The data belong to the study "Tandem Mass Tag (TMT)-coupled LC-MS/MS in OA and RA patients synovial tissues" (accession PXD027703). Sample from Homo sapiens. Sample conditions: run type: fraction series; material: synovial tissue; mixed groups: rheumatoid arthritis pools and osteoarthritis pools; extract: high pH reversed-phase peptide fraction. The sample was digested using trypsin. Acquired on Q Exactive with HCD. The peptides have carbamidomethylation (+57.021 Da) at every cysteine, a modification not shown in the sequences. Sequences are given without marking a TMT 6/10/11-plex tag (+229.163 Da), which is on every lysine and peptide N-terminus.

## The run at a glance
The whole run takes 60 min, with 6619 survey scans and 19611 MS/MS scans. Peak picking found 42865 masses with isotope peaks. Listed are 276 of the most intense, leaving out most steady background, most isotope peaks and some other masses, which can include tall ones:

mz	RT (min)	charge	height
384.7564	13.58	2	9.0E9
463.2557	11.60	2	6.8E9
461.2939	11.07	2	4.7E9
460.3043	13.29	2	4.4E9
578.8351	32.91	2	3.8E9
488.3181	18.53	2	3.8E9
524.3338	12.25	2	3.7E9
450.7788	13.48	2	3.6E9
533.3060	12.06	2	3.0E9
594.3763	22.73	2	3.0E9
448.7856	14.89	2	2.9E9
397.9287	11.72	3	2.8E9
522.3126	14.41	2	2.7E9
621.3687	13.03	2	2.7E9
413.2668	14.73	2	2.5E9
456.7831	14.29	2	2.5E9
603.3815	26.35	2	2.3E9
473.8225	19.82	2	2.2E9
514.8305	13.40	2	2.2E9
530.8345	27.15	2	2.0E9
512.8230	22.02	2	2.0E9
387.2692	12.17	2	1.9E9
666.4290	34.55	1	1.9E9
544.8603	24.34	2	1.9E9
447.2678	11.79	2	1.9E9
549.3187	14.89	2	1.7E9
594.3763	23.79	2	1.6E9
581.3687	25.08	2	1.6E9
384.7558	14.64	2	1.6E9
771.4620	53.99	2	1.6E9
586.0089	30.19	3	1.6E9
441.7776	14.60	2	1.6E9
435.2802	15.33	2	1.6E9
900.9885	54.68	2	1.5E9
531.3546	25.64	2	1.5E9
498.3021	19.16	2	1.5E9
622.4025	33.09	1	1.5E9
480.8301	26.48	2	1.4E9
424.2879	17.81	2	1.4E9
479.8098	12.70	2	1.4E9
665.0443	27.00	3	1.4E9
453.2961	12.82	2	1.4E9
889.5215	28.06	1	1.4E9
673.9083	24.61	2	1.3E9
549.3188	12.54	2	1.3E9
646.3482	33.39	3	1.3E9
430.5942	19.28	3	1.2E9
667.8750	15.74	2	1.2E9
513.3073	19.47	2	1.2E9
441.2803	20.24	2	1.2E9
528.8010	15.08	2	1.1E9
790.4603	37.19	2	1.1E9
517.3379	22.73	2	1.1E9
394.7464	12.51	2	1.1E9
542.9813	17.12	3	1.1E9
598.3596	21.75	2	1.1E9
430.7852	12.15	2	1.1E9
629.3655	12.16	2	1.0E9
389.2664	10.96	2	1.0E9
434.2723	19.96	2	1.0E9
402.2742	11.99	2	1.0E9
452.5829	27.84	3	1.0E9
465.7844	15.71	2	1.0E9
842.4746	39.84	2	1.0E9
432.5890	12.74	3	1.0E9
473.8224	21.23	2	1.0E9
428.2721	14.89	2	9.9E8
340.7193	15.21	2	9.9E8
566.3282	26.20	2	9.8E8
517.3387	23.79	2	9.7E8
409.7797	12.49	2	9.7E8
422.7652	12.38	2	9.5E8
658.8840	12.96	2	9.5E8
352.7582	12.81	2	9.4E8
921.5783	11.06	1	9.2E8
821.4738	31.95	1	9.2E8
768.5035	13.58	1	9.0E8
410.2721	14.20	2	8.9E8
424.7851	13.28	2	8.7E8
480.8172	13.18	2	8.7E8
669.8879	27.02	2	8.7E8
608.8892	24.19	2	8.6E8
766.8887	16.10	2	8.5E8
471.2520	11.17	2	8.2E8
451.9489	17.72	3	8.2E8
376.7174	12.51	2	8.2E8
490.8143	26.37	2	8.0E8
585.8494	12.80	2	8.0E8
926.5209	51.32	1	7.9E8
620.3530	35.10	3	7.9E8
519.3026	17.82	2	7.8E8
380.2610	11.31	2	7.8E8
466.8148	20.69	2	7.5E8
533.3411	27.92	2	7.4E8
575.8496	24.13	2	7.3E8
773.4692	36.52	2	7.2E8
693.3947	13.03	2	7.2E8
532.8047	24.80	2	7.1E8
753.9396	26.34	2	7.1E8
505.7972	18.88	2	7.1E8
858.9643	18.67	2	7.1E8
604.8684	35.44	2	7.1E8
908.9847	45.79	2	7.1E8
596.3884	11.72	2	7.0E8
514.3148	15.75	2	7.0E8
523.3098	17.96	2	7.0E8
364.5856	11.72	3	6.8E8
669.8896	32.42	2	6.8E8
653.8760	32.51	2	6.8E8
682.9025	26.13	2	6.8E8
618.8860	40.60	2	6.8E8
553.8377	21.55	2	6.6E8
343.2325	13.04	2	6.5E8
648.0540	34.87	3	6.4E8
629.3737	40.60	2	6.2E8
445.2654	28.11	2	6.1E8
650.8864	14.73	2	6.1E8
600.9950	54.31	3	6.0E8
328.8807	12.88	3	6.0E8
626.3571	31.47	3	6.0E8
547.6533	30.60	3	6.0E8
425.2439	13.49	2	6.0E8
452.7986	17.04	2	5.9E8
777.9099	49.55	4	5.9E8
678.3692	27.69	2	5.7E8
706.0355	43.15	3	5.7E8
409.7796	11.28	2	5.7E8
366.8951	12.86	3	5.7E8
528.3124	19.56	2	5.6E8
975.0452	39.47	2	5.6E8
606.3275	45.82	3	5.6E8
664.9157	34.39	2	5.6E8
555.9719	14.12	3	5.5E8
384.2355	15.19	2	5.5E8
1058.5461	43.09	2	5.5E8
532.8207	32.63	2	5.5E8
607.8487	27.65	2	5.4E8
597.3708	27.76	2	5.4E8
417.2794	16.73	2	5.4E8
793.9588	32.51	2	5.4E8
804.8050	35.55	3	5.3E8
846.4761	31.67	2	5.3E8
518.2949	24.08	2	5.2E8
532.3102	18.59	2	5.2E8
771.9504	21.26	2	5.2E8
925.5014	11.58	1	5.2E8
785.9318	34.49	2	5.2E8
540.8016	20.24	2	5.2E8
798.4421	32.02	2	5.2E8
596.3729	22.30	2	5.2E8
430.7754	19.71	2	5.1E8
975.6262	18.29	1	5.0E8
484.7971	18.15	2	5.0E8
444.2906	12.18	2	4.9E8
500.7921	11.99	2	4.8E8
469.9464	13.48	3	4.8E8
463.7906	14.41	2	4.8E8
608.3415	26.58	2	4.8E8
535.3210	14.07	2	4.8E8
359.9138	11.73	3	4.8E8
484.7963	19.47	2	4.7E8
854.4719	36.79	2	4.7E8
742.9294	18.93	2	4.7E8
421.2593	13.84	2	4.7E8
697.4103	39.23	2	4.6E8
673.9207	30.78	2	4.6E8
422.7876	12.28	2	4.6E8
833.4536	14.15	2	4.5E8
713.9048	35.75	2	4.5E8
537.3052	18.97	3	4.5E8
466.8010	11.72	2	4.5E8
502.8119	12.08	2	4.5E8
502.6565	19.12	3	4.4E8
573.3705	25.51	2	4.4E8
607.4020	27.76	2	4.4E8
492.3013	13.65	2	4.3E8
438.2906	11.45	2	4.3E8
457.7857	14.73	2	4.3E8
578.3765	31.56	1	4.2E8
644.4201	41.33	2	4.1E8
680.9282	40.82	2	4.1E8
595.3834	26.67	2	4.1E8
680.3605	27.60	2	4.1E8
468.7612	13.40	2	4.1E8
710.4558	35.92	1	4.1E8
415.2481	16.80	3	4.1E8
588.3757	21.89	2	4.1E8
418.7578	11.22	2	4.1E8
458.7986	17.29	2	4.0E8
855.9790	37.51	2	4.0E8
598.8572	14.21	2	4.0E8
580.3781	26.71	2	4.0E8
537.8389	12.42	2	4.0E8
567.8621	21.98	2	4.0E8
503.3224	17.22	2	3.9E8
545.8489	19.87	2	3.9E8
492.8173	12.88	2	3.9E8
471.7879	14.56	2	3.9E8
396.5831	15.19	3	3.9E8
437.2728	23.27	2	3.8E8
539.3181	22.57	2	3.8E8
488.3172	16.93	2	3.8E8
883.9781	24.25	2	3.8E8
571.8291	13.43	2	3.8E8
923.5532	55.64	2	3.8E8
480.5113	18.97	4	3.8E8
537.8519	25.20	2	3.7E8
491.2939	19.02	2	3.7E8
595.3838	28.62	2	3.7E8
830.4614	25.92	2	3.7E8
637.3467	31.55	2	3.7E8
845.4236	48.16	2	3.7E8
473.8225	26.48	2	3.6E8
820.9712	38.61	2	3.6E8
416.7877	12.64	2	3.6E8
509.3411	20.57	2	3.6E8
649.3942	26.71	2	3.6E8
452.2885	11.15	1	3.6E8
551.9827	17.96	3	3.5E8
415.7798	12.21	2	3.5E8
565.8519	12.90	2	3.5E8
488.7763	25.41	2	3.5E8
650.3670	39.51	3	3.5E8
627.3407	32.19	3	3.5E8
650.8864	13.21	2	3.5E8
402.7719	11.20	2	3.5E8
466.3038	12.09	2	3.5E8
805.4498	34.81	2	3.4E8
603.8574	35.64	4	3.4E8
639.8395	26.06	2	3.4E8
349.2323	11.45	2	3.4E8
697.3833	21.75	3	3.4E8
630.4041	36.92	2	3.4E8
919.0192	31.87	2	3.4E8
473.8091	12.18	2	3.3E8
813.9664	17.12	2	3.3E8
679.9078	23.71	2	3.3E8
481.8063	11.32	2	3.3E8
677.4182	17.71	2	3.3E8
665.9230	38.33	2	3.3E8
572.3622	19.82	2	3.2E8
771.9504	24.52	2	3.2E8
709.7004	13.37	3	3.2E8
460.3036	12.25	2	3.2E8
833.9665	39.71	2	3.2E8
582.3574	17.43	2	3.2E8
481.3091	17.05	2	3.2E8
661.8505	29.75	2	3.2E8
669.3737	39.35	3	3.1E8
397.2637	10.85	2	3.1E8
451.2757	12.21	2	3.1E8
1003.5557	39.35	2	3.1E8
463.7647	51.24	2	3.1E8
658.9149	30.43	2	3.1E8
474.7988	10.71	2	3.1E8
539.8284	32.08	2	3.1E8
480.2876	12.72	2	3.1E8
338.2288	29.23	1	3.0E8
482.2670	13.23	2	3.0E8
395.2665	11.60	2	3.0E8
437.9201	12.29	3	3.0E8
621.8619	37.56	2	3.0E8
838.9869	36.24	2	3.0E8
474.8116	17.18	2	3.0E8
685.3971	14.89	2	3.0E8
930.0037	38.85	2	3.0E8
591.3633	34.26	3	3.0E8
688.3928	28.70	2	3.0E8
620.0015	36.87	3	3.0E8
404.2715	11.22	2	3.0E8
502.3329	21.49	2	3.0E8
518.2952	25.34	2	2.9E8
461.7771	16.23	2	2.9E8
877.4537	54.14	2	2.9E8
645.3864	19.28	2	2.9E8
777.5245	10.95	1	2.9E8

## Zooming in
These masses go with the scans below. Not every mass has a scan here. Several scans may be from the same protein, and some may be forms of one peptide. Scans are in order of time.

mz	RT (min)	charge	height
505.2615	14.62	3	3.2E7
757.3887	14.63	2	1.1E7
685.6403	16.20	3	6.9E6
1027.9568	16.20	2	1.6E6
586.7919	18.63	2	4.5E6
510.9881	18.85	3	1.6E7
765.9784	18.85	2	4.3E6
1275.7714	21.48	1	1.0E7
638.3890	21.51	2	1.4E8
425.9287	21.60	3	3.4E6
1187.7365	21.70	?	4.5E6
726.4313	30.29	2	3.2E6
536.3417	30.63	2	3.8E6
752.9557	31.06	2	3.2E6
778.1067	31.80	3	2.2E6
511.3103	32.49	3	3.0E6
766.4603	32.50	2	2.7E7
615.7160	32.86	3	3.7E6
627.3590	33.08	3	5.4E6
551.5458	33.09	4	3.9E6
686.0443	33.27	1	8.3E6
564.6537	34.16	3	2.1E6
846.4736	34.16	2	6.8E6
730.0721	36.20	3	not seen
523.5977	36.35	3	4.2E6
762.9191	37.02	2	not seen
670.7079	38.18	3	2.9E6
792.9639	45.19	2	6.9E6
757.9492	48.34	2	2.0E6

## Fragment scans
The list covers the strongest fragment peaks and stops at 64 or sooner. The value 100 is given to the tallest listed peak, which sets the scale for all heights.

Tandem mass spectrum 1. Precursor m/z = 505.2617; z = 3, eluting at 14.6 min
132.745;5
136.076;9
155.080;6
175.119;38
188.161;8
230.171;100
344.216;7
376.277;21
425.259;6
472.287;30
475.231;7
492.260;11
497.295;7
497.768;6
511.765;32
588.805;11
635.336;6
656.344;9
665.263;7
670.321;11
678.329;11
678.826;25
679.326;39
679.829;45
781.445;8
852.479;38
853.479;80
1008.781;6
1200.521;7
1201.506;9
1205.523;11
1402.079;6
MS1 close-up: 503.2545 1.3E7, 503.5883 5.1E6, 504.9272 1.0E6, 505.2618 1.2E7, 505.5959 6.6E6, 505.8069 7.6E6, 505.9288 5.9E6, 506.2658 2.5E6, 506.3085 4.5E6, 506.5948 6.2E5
Labelled peaks: y1 at 175.119; y4 at 492.260; y5++ at 425.259; b3 at 665.263; b4++ at 511.765; b6++ at 588.805; y4-NH3 at 475.231; Y immonium at 136.076; whole tag at 230.171
Call: CDCKPGYR - 95%
Protein: Fibrillin-1 (FBN1, P35555)

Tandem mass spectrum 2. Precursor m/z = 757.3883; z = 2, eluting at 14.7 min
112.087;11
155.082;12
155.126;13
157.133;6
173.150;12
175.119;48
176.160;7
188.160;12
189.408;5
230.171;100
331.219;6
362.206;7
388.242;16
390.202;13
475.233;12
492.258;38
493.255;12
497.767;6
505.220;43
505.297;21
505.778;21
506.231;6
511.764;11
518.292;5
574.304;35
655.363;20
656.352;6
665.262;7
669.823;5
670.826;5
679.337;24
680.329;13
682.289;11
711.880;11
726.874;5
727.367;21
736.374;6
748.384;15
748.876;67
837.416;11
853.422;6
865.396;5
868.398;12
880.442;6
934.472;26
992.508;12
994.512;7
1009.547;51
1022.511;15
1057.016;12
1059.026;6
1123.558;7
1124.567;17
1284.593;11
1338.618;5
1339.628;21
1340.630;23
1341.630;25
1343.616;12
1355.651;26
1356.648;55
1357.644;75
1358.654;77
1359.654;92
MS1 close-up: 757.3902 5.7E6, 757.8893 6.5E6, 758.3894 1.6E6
Same neutral mass as scan 1, at another charge and at about the same time. The peaks in common include that scan's b3, b4++, y1 and y4.
Labelled peaks: y1 at 175.119; y4 at 492.258; y6 at 1009.547; y7 at 1124.567; b1 at 390.202; b3 at 665.262; b4 at 1022.511; b4++ at 511.764; y4-NH3 at 475.233; y6-NH3 at 992.508; a1 at 362.206; prec-H2O++ at 748.384; prec-NH3++ at 748.876; R-NH3 immonium at 112.087; whole tag at 230.171
Call: CDCKPGYR - 99%
Protein: Fibrillin-1 (FBN1, P35555)

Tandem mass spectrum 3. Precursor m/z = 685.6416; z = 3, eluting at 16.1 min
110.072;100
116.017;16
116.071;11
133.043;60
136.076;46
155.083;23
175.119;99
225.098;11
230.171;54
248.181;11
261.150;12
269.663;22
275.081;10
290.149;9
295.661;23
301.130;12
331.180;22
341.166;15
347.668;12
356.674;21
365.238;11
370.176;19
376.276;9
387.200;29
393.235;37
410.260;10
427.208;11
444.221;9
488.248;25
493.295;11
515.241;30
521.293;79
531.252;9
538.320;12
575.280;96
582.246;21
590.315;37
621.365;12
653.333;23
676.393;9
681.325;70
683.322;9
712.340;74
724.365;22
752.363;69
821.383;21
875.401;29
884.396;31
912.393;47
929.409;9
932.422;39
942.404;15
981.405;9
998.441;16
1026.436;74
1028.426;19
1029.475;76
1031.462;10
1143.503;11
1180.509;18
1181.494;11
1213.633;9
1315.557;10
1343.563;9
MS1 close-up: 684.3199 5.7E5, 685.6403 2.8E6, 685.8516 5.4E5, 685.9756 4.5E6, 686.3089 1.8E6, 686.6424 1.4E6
Labelled peaks: y1 at 175.119; y2 at 290.149; y3 at 387.200; y4 at 488.248; y5 at 575.280; y6 at 712.340; y6++ at 356.674; y7 at 875.401; y8 at 932.422; y9 at 1029.475; y9++ at 515.241; b1 at 393.235; b2 at 521.293; b3 at 681.325; b4 at 752.363; b5 at 912.393; b6 at 1026.436; b8 at 1180.509; b9 at 1343.563; y3-NH3 at 370.176; y6-H2O++ at 347.668; a1 at 365.238; a2 at 493.295; a3 at 653.333; a4 at 724.365; a5 at 884.396; a6 at 998.441; internal-PG at 155.083; internal-HS at 225.098; internal-CN at 275.081; internal-YH at 301.130; H immonium at 110.072; C(cam) immonium at 133.043; Y immonium at 136.076; whole tag at 230.171
Call: YQCACNPGYHSTPDR - 99%
Protein: Fibrillin-1 (FBN1, P35555)

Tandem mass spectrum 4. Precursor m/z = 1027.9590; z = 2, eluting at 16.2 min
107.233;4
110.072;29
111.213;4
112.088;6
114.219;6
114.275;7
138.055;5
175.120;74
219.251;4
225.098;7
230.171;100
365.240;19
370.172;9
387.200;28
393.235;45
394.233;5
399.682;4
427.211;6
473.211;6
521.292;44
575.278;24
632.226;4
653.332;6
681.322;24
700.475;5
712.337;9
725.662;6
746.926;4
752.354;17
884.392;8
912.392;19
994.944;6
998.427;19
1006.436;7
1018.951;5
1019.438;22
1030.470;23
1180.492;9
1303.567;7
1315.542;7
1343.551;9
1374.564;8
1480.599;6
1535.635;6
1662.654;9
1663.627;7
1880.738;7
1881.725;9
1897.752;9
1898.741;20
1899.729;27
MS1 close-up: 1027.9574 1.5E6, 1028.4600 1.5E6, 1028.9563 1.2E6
Same neutral mass as scan 3, in a different charge state and at about the same time. Shared peaks include that scan's b4, b5, b8, b9, y1, y3, y5 and y6.
Labelled peaks: y1 at 175.120; y3 at 387.200; y5 at 575.278; y6 at 712.337; y11 at 1303.567; y12 at 1374.564; y14 at 1662.654; b1 at 393.235; b2 at 521.292; b3 at 681.322; b4 at 752.354; b5 at 912.392; b8 at 1180.492; b9 at 1343.551; y3-NH3 at 370.172; a1 at 365.240; a3 at 653.332; a5 at 884.392; prec-H2O++ at 1018.951; prec-NH3++ at 1019.438; internal-HS at 225.098; H immonium at 110.072; R-NH3 immonium at 112.088; whole tag at 230.171
Call: YQCACNPGYHSTPDR - 99%
Protein: Fibrillin-1 (FBN1, P35555)

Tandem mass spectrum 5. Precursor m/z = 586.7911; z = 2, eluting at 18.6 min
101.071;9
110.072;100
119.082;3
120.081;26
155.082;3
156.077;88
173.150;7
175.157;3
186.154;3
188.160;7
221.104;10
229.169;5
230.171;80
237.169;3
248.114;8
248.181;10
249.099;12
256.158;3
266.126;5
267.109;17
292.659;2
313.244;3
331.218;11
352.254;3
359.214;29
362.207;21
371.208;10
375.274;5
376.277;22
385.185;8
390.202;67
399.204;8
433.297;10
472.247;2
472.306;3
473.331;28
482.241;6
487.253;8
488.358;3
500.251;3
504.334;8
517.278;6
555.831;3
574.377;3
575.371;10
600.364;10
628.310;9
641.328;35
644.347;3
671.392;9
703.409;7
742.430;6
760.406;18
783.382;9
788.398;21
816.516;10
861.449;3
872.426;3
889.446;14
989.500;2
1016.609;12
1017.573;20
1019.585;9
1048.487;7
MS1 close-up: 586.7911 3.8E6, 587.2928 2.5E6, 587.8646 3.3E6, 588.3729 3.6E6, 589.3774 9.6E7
Labelled peaks: y1 at 156.077; y3 at 385.185; y7 at 783.382; b1 at 390.202; b2 at 487.253; b4 at 641.328; b5 at 788.398; b6 at 889.446; y2-H2O at 266.126; y2-NH3 at 267.109; a1 at 362.207; a5 at 760.406; a6 at 861.449; internal-PG at 155.082; internal-PPGF at 399.204; internal-PPGFT at 500.251; internal-PPGFTQ at 628.310; Q immonium at 101.071; H immonium at 110.072; F immonium at 120.081; whole tag at 230.171
Call: CPPGFTQH - 98%
Protein: Fibrillin-1 (FBN1, P35555) (or a close relative)

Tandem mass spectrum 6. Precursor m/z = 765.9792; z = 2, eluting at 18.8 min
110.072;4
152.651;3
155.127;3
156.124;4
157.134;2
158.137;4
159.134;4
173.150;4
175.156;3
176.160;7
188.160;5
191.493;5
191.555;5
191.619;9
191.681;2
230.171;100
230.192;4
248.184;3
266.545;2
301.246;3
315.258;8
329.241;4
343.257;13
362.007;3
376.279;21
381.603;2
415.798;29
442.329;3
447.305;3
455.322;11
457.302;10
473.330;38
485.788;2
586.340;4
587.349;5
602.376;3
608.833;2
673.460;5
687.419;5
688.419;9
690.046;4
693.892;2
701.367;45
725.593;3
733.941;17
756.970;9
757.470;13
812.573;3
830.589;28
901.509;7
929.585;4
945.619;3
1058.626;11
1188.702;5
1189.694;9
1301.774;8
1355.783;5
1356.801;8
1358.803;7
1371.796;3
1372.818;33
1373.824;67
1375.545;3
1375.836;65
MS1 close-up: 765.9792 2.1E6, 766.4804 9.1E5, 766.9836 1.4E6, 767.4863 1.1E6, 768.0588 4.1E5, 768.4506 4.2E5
Labelled peaks: y1 at 376.279; y2 at 473.330; y3 at 830.589; y4 at 945.619; y6 at 1188.702; b1 at 343.257; b2 at 457.302; b3 at 586.340; b4 at 701.367; b5 at 1058.626; y2-H2O at 455.322; y3-H2O at 812.573; a1 at 315.258; prec-H2O++ at 756.970; prec-NH3++ at 757.470; whole tag at 230.171
Call: LNEDKPK - 99%
Protein: Peptidyl-prolyl cis-trans isomerase FKBP3 (FKBP3, Q00688)

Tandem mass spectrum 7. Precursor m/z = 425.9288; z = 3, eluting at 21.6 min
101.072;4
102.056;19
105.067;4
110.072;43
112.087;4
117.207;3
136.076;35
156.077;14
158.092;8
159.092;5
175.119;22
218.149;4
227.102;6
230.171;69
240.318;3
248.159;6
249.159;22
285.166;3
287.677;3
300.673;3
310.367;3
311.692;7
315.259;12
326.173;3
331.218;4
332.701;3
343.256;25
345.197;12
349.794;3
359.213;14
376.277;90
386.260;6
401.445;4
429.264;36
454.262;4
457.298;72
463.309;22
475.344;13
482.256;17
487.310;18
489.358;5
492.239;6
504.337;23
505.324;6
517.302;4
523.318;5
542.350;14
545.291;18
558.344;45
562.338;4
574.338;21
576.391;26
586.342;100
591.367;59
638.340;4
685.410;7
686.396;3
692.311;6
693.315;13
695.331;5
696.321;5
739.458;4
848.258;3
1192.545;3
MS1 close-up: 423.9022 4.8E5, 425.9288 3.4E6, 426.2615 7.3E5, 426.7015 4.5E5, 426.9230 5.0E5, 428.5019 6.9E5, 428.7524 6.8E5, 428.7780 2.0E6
Labelled peaks: y1 at 376.277; y2 at 504.337; y3 at 591.367; b1 at 343.256; b2 at 457.298; b3 at 586.342; b4 at 685.410; y2-NH3 at 487.310; y3-NH3 at 574.338; y3-NH3++ at 287.677; a1 at 315.259; a3 at 558.344; Q immonium at 101.072; E immonium at 102.056; whole tag at 230.171
Call: LNEVSQK - 98%
Protein: Fibrillin-1 (FBN1, P35555)

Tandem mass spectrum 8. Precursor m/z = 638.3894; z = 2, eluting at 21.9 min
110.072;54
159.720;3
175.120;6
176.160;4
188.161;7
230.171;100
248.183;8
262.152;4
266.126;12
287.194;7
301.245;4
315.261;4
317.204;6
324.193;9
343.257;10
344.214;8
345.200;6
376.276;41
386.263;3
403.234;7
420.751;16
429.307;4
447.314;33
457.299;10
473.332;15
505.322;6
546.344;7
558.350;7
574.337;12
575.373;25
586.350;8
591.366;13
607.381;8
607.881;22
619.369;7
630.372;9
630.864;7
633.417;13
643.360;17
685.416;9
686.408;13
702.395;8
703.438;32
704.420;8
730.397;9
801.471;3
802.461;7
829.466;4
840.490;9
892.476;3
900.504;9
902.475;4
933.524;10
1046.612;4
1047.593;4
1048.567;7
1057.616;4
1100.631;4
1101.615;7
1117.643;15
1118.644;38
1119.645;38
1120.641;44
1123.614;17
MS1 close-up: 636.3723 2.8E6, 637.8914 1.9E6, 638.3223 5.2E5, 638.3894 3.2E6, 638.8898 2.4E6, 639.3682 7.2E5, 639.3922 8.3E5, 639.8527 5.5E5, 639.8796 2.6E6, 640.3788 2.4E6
Labelled peaks: y1 at 376.276; y2 at 447.314; y4 at 633.417; b1 at 287.194; b2 at 344.214; b3 at 457.299; b5 at 643.360; b6 at 730.397; b7 at 829.466; b8 at 900.504; y6-H2O at 801.471; y6-NH3 at 802.461; a3 at 429.307; whole tag at 230.171
Call: GGIADSVAK - 85%; LNEVSQK - 10%
The evidence is split between these peptides.

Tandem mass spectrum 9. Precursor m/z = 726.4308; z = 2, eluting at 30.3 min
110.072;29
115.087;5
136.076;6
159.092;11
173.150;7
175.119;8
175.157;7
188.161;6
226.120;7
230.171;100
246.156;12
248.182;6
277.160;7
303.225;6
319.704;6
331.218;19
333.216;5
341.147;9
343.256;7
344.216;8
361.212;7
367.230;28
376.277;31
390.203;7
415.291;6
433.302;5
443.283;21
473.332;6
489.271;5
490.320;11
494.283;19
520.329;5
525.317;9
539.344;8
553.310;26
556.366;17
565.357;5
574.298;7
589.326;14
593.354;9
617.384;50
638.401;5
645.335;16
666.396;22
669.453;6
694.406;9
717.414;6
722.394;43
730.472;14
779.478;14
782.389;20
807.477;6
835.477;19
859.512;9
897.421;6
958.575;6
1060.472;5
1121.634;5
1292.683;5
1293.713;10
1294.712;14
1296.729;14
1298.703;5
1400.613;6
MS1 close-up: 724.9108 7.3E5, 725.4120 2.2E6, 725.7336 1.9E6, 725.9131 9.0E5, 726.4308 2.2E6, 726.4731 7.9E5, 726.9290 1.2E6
Labelled peaks: y1 at 376.277; y2 at 433.302; y3 at 520.329; y4 at 617.384; y5 at 730.472; y6 at 859.512; y7 at 958.575; y8 at 1121.634; b1 at 331.218; b2 at 494.283; b3 at 593.354; b4 at 722.394; b5 at 835.477; y2-H2O at 415.291; a1 at 303.225; a3 at 565.357; prec-H2O++ at 717.414; Y immonium at 136.076; whole tag at 230.171
Call: TYVELPSGK - 99%
Protein: Integrin beta-5 (ITGB5, P18084)

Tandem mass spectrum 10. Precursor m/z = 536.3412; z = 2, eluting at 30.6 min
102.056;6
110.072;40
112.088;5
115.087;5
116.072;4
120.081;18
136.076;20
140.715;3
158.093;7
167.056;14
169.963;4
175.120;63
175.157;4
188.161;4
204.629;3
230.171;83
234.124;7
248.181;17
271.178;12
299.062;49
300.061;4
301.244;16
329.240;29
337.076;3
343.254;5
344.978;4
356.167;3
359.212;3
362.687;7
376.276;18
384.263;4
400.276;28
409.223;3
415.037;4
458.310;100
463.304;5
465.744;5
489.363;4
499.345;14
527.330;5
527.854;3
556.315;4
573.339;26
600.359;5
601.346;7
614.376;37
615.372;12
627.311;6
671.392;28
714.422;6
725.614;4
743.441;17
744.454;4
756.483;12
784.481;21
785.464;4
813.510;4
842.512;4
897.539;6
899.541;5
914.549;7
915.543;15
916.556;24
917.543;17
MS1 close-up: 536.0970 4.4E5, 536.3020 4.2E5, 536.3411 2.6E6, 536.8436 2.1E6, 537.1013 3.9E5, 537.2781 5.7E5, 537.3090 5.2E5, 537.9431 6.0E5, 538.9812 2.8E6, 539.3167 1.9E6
Labelled peaks: y1 at 175.120; y4 at 458.310; y5 at 573.339; y7 at 743.441; b1 at 329.240; b2 at 400.276; b3 at 499.345; b4 at 614.376; b5 at 671.392; b6 at 784.481; y1-NH3 at 158.093; y2-NH3 at 271.178; y3-NH3 at 384.263; y5-NH3 at 556.315; a1 at 301.244; a6 at 756.483; prec-H2O++ at 527.330; R-NH3 immonium at 112.088; whole tag at 230.171
Call: VAVN(deam)GLLR - 99%
Protein: Cartilage intermediate layer protein 2 (CILP2, Q8IUL8)

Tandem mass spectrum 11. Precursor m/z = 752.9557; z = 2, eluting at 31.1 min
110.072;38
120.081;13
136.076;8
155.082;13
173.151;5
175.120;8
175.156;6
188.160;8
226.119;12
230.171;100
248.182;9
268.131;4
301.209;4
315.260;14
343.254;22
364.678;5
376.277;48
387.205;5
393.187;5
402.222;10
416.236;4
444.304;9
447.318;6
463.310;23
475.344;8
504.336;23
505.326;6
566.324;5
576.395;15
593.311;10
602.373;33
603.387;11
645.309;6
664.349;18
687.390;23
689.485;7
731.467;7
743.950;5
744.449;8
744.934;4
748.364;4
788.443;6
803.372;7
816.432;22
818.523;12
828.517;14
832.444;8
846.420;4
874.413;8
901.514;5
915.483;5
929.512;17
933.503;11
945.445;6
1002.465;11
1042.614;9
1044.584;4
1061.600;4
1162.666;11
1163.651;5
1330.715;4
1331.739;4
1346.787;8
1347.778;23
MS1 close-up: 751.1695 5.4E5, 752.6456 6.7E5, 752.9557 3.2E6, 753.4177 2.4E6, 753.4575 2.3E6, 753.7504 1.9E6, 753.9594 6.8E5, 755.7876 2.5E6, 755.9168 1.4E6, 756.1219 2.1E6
Labelled peaks: y1 at 376.277; y2 at 463.310; y3 at 576.395; y4 at 689.485; y5 at 818.523; y7 at 1061.600; y8 at 1162.666; b1 at 343.254; b2 at 444.304; b4 at 687.390; b5 at 816.432; b6 at 929.512; b7 at 1042.614; y7-NH3 at 1044.584; a1 at 315.260; a5 at 788.443; prec-H2O++ at 743.950; prec-NH3++ at 744.449; whole tag at 230.171
Call: LTQDEIISK - 99%
Protein: Kinesin light chain 1 (KLC1, Q07866)

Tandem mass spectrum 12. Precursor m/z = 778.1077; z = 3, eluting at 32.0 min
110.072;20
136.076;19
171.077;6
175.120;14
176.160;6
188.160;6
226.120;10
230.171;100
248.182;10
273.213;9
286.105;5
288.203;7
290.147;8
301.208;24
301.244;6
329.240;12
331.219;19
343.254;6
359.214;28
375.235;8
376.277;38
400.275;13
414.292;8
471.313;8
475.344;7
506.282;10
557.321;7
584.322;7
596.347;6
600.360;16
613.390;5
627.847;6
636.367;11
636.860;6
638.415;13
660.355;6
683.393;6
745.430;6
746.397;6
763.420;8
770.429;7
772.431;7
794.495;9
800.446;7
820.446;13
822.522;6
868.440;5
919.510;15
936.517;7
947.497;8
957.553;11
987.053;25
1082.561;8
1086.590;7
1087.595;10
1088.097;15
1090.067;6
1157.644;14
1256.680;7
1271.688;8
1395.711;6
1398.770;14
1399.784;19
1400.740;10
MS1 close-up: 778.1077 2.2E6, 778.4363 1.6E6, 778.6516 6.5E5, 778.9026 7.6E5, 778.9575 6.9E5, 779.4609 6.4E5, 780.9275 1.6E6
Labelled peaks: none
Call: no confident match

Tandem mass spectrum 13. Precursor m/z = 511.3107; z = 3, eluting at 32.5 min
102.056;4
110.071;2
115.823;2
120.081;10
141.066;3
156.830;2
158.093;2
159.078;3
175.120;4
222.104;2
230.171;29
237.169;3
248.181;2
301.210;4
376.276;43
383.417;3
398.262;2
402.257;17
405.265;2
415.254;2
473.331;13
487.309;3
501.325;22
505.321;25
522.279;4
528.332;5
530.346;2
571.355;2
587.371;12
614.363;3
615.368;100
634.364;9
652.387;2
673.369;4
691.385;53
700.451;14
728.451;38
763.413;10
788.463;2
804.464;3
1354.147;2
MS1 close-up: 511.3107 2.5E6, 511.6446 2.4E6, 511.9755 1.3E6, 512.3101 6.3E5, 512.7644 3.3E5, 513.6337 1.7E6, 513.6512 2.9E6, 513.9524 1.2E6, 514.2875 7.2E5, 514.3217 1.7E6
Labelled peaks: y1 at 376.276; y2 at 505.321; y3 at 634.364; y4 at 691.385; y5 at 804.464; b1 at 301.210; b2 at 402.257; b3 at 501.325; b4 at 615.368; b5 at 728.451; y2-H2O at 487.309; y4-H2O at 673.369; a3 at 473.331; a4 at 587.371; E immonium at 102.056; whole tag at 230.171
Call: ATVNLLGEEK - 99%
Protein: Receptor expression-enhancing protein 5 (REEP5, Q00765)

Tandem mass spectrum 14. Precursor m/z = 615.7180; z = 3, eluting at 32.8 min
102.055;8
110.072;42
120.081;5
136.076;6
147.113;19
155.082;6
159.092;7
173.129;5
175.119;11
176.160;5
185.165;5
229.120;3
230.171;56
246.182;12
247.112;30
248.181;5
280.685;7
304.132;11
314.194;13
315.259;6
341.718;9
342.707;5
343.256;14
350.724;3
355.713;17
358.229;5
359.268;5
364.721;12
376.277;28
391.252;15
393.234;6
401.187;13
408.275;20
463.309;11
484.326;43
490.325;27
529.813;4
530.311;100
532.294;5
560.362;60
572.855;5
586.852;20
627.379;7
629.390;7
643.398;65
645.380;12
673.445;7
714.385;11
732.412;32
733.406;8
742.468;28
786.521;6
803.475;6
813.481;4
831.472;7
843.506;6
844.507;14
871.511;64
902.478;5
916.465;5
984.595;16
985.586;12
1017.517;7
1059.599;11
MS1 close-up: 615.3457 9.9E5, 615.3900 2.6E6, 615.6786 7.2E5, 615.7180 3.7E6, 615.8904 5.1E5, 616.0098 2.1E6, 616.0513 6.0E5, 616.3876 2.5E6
Labelled peaks: y1 at 376.277; y2 at 463.309; y3 at 560.362; y3++ at 280.685; y4 at 673.445; b1 at 343.256; b3++ at 408.275; b5++ at 530.311; b6++ at 586.852; b7++ at 643.398; a1 at 315.259; E immonium at 102.055; whole tag at 230.171
Call: LKDEDLLPSK - 99%
Protein: Leucine carboxyl methyltransferase 1 (LCMT1, Q9UIC8)

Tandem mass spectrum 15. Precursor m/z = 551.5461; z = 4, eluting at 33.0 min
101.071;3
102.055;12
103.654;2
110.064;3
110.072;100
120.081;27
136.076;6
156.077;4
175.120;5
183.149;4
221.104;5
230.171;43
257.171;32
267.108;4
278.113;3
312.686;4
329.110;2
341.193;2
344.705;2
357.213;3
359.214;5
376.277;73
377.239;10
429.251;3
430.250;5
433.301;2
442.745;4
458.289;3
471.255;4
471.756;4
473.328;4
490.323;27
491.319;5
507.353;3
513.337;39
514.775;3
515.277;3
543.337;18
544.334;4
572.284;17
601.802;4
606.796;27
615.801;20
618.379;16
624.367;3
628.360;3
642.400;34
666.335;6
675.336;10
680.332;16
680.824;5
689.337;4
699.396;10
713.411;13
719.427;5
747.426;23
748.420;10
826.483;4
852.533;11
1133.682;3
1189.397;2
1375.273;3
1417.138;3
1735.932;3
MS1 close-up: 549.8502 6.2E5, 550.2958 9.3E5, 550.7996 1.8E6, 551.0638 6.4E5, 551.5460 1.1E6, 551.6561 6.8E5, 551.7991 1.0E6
Labelled peaks: y1 at 376.277; y2 at 513.337; y2++ at 257.171; y4 at 713.411; y4++ at 357.213; b1 at 377.239; b2 at 490.323; b3 at 618.379; b4 at 747.426; b5++ at 442.745; b6++ at 471.255; b7++ at 514.775; b8++ at 572.284; b9++ at 615.801; b10++ at 689.337; y3-H2O at 624.367; y3-H2O++ at 312.686; b9-H2O++ at 606.796; b10-H2O++ at 680.332; b10-NH3++ at 680.824; a4 at 719.427; internal-EH at 267.108; Q immonium at 101.071; E immonium at 102.055; H immonium at 110.072; F immonium at 120.081; whole tag at 230.171; b6++ M+1 at 471.756; b7++ M+1 at 515.277
Call: FLQEHGSDSFLAEHK - 99%
Protein: Peptidyl-prolyl cis-trans isomerase FKBP3 (FKBP3, Q00688)

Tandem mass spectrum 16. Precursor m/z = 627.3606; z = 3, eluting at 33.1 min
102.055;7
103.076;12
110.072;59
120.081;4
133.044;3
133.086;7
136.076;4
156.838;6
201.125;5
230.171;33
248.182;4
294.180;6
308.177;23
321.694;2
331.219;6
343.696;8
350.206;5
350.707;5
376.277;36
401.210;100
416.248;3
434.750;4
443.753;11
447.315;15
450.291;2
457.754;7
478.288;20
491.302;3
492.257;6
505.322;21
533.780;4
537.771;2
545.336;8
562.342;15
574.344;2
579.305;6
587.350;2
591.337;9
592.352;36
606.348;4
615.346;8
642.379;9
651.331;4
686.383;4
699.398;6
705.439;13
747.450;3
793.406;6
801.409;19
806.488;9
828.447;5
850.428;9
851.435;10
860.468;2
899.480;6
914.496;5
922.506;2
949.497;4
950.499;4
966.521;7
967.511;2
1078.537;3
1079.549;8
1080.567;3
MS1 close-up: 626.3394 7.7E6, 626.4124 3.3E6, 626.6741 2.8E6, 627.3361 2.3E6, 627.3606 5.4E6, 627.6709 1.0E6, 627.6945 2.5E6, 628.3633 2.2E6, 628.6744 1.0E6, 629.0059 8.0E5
Labelled peaks: none
Call: no confident match

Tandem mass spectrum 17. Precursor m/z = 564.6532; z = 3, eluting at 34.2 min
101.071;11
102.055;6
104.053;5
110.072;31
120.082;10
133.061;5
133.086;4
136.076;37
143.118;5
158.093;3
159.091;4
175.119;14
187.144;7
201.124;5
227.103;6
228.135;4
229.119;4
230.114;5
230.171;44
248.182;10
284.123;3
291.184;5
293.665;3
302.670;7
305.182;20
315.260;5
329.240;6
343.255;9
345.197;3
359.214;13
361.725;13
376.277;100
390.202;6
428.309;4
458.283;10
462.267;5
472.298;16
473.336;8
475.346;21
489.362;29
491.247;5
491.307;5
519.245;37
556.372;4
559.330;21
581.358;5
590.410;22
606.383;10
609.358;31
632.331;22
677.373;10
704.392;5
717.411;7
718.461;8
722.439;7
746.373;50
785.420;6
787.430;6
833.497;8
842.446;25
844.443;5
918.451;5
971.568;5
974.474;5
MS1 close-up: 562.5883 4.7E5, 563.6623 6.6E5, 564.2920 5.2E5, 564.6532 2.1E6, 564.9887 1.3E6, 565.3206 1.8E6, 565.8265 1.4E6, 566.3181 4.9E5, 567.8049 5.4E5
Labelled peaks: y1 at 376.277; y2 at 489.362; y3 at 590.410; y5 at 718.461; y6 at 833.497; b1 at 390.202; b2 at 519.245; b3 at 632.331; b4 at 746.373; a2 at 491.247; internal-GAT at 230.114; E immonium at 102.055; whole tag at 230.171
Call: CEININ(deam)GATLK - 99%
Protein: Fibrillin-1 (FBN1, P35555)

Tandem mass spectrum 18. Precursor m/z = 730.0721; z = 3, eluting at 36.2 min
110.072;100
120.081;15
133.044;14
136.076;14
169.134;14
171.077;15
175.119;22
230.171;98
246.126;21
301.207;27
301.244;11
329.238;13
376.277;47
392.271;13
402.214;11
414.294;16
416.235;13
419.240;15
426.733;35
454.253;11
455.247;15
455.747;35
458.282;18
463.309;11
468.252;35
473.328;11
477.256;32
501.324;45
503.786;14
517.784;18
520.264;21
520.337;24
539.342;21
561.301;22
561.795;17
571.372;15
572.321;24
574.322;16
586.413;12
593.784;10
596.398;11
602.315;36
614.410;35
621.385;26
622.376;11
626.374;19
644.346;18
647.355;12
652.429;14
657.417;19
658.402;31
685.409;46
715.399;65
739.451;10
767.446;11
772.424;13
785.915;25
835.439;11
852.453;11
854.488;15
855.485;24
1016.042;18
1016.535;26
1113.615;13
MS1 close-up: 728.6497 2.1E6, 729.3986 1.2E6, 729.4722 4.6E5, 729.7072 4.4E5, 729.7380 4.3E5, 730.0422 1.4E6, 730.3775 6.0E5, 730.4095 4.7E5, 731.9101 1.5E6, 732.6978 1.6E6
Labelled peaks: y1 at 175.119; y3 at 419.240; y10++ at 772.424; b1 at 329.238; b2 at 458.282; b4 at 644.346; b7++ at 647.355; b9++ at 785.915; b10++ at 835.439; y3-NH3 at 402.214; b6-NH3++ at 574.322; a1 at 301.244; a3 at 501.324; F immonium at 120.081; Y immonium at 136.076; whole tag at 230.171
Call: VEADKYEYNVVPFR as its M+1 isotope - 80%
Protein: Cartilage intermediate layer protein 2 (CILP2, Q8IUL8), if the peptide is right

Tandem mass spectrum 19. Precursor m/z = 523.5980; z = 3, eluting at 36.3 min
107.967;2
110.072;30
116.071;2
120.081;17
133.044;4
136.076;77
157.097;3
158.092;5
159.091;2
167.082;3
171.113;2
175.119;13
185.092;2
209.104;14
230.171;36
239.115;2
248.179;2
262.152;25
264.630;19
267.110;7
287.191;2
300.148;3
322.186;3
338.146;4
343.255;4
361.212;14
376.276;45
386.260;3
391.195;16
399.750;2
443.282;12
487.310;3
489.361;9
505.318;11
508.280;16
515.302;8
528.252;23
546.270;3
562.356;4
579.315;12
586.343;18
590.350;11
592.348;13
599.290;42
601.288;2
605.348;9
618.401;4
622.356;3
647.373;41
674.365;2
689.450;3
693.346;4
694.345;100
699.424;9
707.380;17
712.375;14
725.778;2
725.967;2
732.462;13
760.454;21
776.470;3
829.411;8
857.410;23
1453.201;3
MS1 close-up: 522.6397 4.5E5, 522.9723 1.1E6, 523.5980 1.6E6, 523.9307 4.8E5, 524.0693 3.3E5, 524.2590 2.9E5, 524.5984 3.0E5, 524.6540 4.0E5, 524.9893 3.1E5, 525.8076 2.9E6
Labelled peaks: y1 at 175.119; y2 at 262.152; y3 at 391.195; y4 at 528.252; y4++ at 264.630; y5 at 599.290; y5++ at 300.148; y6 at 712.375; b1 at 361.212; b2 at 508.280; b3 at 579.315; b4 at 694.345; b5 at 857.410; y1-NH3 at 158.092; a5 at 829.411; internal-AH at 209.104; internal-HE-CO at 239.115; internal-HE at 267.110; internal-LAH at 322.186; internal-AHE at 338.146; H immonium at 110.072; F immonium at 120.081; Y immonium at 136.076; whole tag at 230.171
Call: MFADYLAHESR - 99%
Protein: Coatomer subunit epsilon (COPE, O14579)

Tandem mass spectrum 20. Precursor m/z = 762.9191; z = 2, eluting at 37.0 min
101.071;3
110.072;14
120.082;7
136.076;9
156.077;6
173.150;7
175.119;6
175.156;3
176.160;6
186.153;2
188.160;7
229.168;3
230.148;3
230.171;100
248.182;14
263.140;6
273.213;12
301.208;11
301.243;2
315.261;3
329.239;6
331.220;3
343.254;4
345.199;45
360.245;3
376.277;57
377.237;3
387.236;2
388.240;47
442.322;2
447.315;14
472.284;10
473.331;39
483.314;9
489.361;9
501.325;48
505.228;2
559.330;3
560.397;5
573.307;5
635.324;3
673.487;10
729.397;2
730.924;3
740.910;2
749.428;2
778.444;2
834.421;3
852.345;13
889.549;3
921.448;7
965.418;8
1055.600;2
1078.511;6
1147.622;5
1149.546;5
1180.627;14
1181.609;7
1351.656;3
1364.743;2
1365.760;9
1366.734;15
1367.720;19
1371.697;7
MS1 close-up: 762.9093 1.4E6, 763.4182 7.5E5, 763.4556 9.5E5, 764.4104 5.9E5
Labelled peaks: y1 at 376.277; y2 at 447.315; y3 at 560.397; y4 at 673.487; y6 at 889.549; y8 at 1180.627; b1 at 345.199; b2 at 505.228; b5 at 852.345; b6 at 965.418; b7 at 1078.511; b8 at 1149.546; whole tag at 230.171
Call: N(deam)CMTDLLAK - 90%
Protein: Receptor expression-enhancing protein 5 (REEP5, Q00765)

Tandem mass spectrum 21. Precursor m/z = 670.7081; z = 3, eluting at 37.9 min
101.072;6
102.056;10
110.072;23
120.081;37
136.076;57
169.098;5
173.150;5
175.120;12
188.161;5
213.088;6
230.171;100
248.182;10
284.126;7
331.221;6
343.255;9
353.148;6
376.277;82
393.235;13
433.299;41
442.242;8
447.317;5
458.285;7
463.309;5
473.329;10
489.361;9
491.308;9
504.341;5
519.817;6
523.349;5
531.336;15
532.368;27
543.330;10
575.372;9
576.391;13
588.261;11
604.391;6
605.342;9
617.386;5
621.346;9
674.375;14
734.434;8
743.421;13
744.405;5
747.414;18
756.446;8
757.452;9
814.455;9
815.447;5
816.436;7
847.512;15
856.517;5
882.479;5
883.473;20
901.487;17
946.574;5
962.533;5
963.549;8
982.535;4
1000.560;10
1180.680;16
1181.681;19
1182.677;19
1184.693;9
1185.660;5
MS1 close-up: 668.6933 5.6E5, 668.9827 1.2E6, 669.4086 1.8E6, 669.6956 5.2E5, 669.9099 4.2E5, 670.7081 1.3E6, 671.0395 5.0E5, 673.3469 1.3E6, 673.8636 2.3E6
Labelled peaks: y1 at 376.277; y2 at 433.299; y3 at 532.368; y6 at 847.512; b1 at 331.221; b3 at 531.336; b5 at 743.421; b6 at 814.455; b7 at 901.487; b8 at 1000.560; b7-H2O at 883.473; internal-PDA at 284.126; Y immonium at 136.076; whole tag at 230.171
Call: TVTPDASVYSDIVGK - 90%
Protein: TBC1 domain family member 24 (TBC1D24, Q9ULP9)

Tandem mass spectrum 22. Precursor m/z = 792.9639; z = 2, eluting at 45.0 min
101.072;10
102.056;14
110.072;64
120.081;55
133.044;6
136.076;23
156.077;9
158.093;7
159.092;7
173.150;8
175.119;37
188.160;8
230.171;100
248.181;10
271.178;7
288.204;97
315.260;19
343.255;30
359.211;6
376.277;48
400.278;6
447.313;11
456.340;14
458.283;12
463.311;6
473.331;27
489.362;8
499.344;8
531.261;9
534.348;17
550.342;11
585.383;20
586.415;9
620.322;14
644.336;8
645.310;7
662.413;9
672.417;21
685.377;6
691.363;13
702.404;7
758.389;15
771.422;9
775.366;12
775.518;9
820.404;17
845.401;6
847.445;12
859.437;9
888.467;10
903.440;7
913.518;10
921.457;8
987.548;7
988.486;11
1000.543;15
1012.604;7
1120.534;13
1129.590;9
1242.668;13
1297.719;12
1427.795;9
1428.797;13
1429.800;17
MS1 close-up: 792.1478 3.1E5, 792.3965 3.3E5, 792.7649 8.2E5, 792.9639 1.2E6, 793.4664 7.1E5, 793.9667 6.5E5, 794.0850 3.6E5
Labelled peaks: y1 at 175.119; y2 at 288.204; y9 at 913.518; y10 at 1000.543; y11 at 1129.590; y12 at 1242.668; b1 at 343.255; b2 at 456.340; b3 at 585.383; b4 at 672.417; b11 at 1297.719; y1-NH3 at 158.093; y2-NH3 at 271.178; a1 at 315.260; E immonium at 102.056; whole tag at 230.171
Call: LLESPATALGDIR - 99%
Protein: Cartilage intermediate layer protein 2 (CILP2, Q8IUL8)

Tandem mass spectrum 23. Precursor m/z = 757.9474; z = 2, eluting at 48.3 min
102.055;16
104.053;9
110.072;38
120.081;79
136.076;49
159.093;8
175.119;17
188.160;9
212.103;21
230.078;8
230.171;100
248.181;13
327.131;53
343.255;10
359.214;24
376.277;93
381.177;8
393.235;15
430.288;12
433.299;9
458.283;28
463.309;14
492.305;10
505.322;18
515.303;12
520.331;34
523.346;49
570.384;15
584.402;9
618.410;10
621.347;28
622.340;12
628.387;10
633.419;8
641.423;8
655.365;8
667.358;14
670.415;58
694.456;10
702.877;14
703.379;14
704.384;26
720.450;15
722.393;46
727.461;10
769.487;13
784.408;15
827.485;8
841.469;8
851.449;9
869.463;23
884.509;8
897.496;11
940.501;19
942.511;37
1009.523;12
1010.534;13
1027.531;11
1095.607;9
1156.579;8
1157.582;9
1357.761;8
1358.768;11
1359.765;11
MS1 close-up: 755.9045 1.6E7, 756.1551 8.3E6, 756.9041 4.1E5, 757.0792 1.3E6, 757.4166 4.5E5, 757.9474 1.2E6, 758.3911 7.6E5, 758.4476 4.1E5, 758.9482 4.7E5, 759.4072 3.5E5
Labelled peaks: y1 at 376.277; y2 at 505.322; y3 at 618.410; b1 at 393.235; b2 at 492.305; b3 at 655.365; b4 at 784.408; b5 at 897.496; E immonium at 102.055; Y immonium at 136.076; whole tag at 230.171
Call: YVYELLEK - 99%
Protein: Cotranscriptional regulator ARB2A (ARB2A, Q8WUF8)

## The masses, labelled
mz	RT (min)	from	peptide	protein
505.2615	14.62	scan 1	CDCKPGYR	FBN1
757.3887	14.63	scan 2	CDCKPGYR	FBN1
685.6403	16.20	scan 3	YQCACNPGYHSTPDR	FBN1
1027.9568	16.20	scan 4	YQCACNPGYHSTPDR	FBN1
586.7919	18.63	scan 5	CPPGFTQH	FBN1 (or a close relative)
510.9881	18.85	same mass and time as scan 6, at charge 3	LNEDKPK	FKBP3
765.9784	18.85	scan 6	LNEDKPK	FKBP3
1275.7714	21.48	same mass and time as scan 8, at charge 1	GGIADSVAK	-
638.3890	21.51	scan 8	GGIADSVAK	-
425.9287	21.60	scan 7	LNEVSQK	FBN1
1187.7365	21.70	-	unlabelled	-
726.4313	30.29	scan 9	TYVELPSGK	ITGB5
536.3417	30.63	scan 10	VAVN(deam)GLLR	CILP2
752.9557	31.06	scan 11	LTQDEIISK	KLC1
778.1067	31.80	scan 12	unlabelled	-
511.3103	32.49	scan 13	ATVNLLGEEK	REEP5
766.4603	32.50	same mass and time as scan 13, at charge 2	ATVNLLGEEK	REEP5
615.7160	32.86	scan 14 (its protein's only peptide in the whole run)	LKDEDLLPSK	LCMT1 (rests on one peptide)
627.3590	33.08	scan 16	unlabelled	-
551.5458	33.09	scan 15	FLQEHGSDSFLAEHK	FKBP3
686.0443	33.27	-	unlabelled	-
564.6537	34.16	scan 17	CEININ(deam)GATLK	FBN1
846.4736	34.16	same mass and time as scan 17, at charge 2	CEININ(deam)GATLK	FBN1
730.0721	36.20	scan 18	VEADKYEYNVVPFR as its M+1 isotope (uncertain)	CILP2, if the peptide is right
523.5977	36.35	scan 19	MFADYLAHESR	COPE
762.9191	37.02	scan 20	N(deam)CMTDLLAK	REEP5
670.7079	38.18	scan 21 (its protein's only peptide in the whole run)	TVTPDASVYSDIVGK	TBC1D24 (rests on one peptide)
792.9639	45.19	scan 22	LLESPATALGDIR	CILP2
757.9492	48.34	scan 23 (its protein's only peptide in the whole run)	YVYELLEK	ARB2A (rests on one peptide)

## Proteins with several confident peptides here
- Scans 1, 2, 3, 4, 5, 7 and 17: 5 peptides of Fibrillin-1 (FBN1, P35555). These scans cover residues 279-285, 862-872, 1178-1192, 1833-1840 and 2511-2518 of its 2871 residues. 1 of the peptides could also come from a close relative.
- Scans 6 and 15: 2 peptides of Peptidyl-prolyl cis-trans isomerase FKBP3 (FKBP3, Q00688). These scans cover residues 28-42 and 90-96 of its 224 residues.
- Scans 10 and 22: 2 peptides of Cartilage intermediate layer protein 2 (CILP2, Q8IUL8). These scans cover residues 1021-1028 and 1118-1130 of its 1156 residues. Scan 18 may belong here too.
- Scans 13 and 20: 2 peptides of Receptor expression-enhancing protein 5 (REEP5, Q00765). These scans cover residues 17-25 and 177-186 of its 189 residues.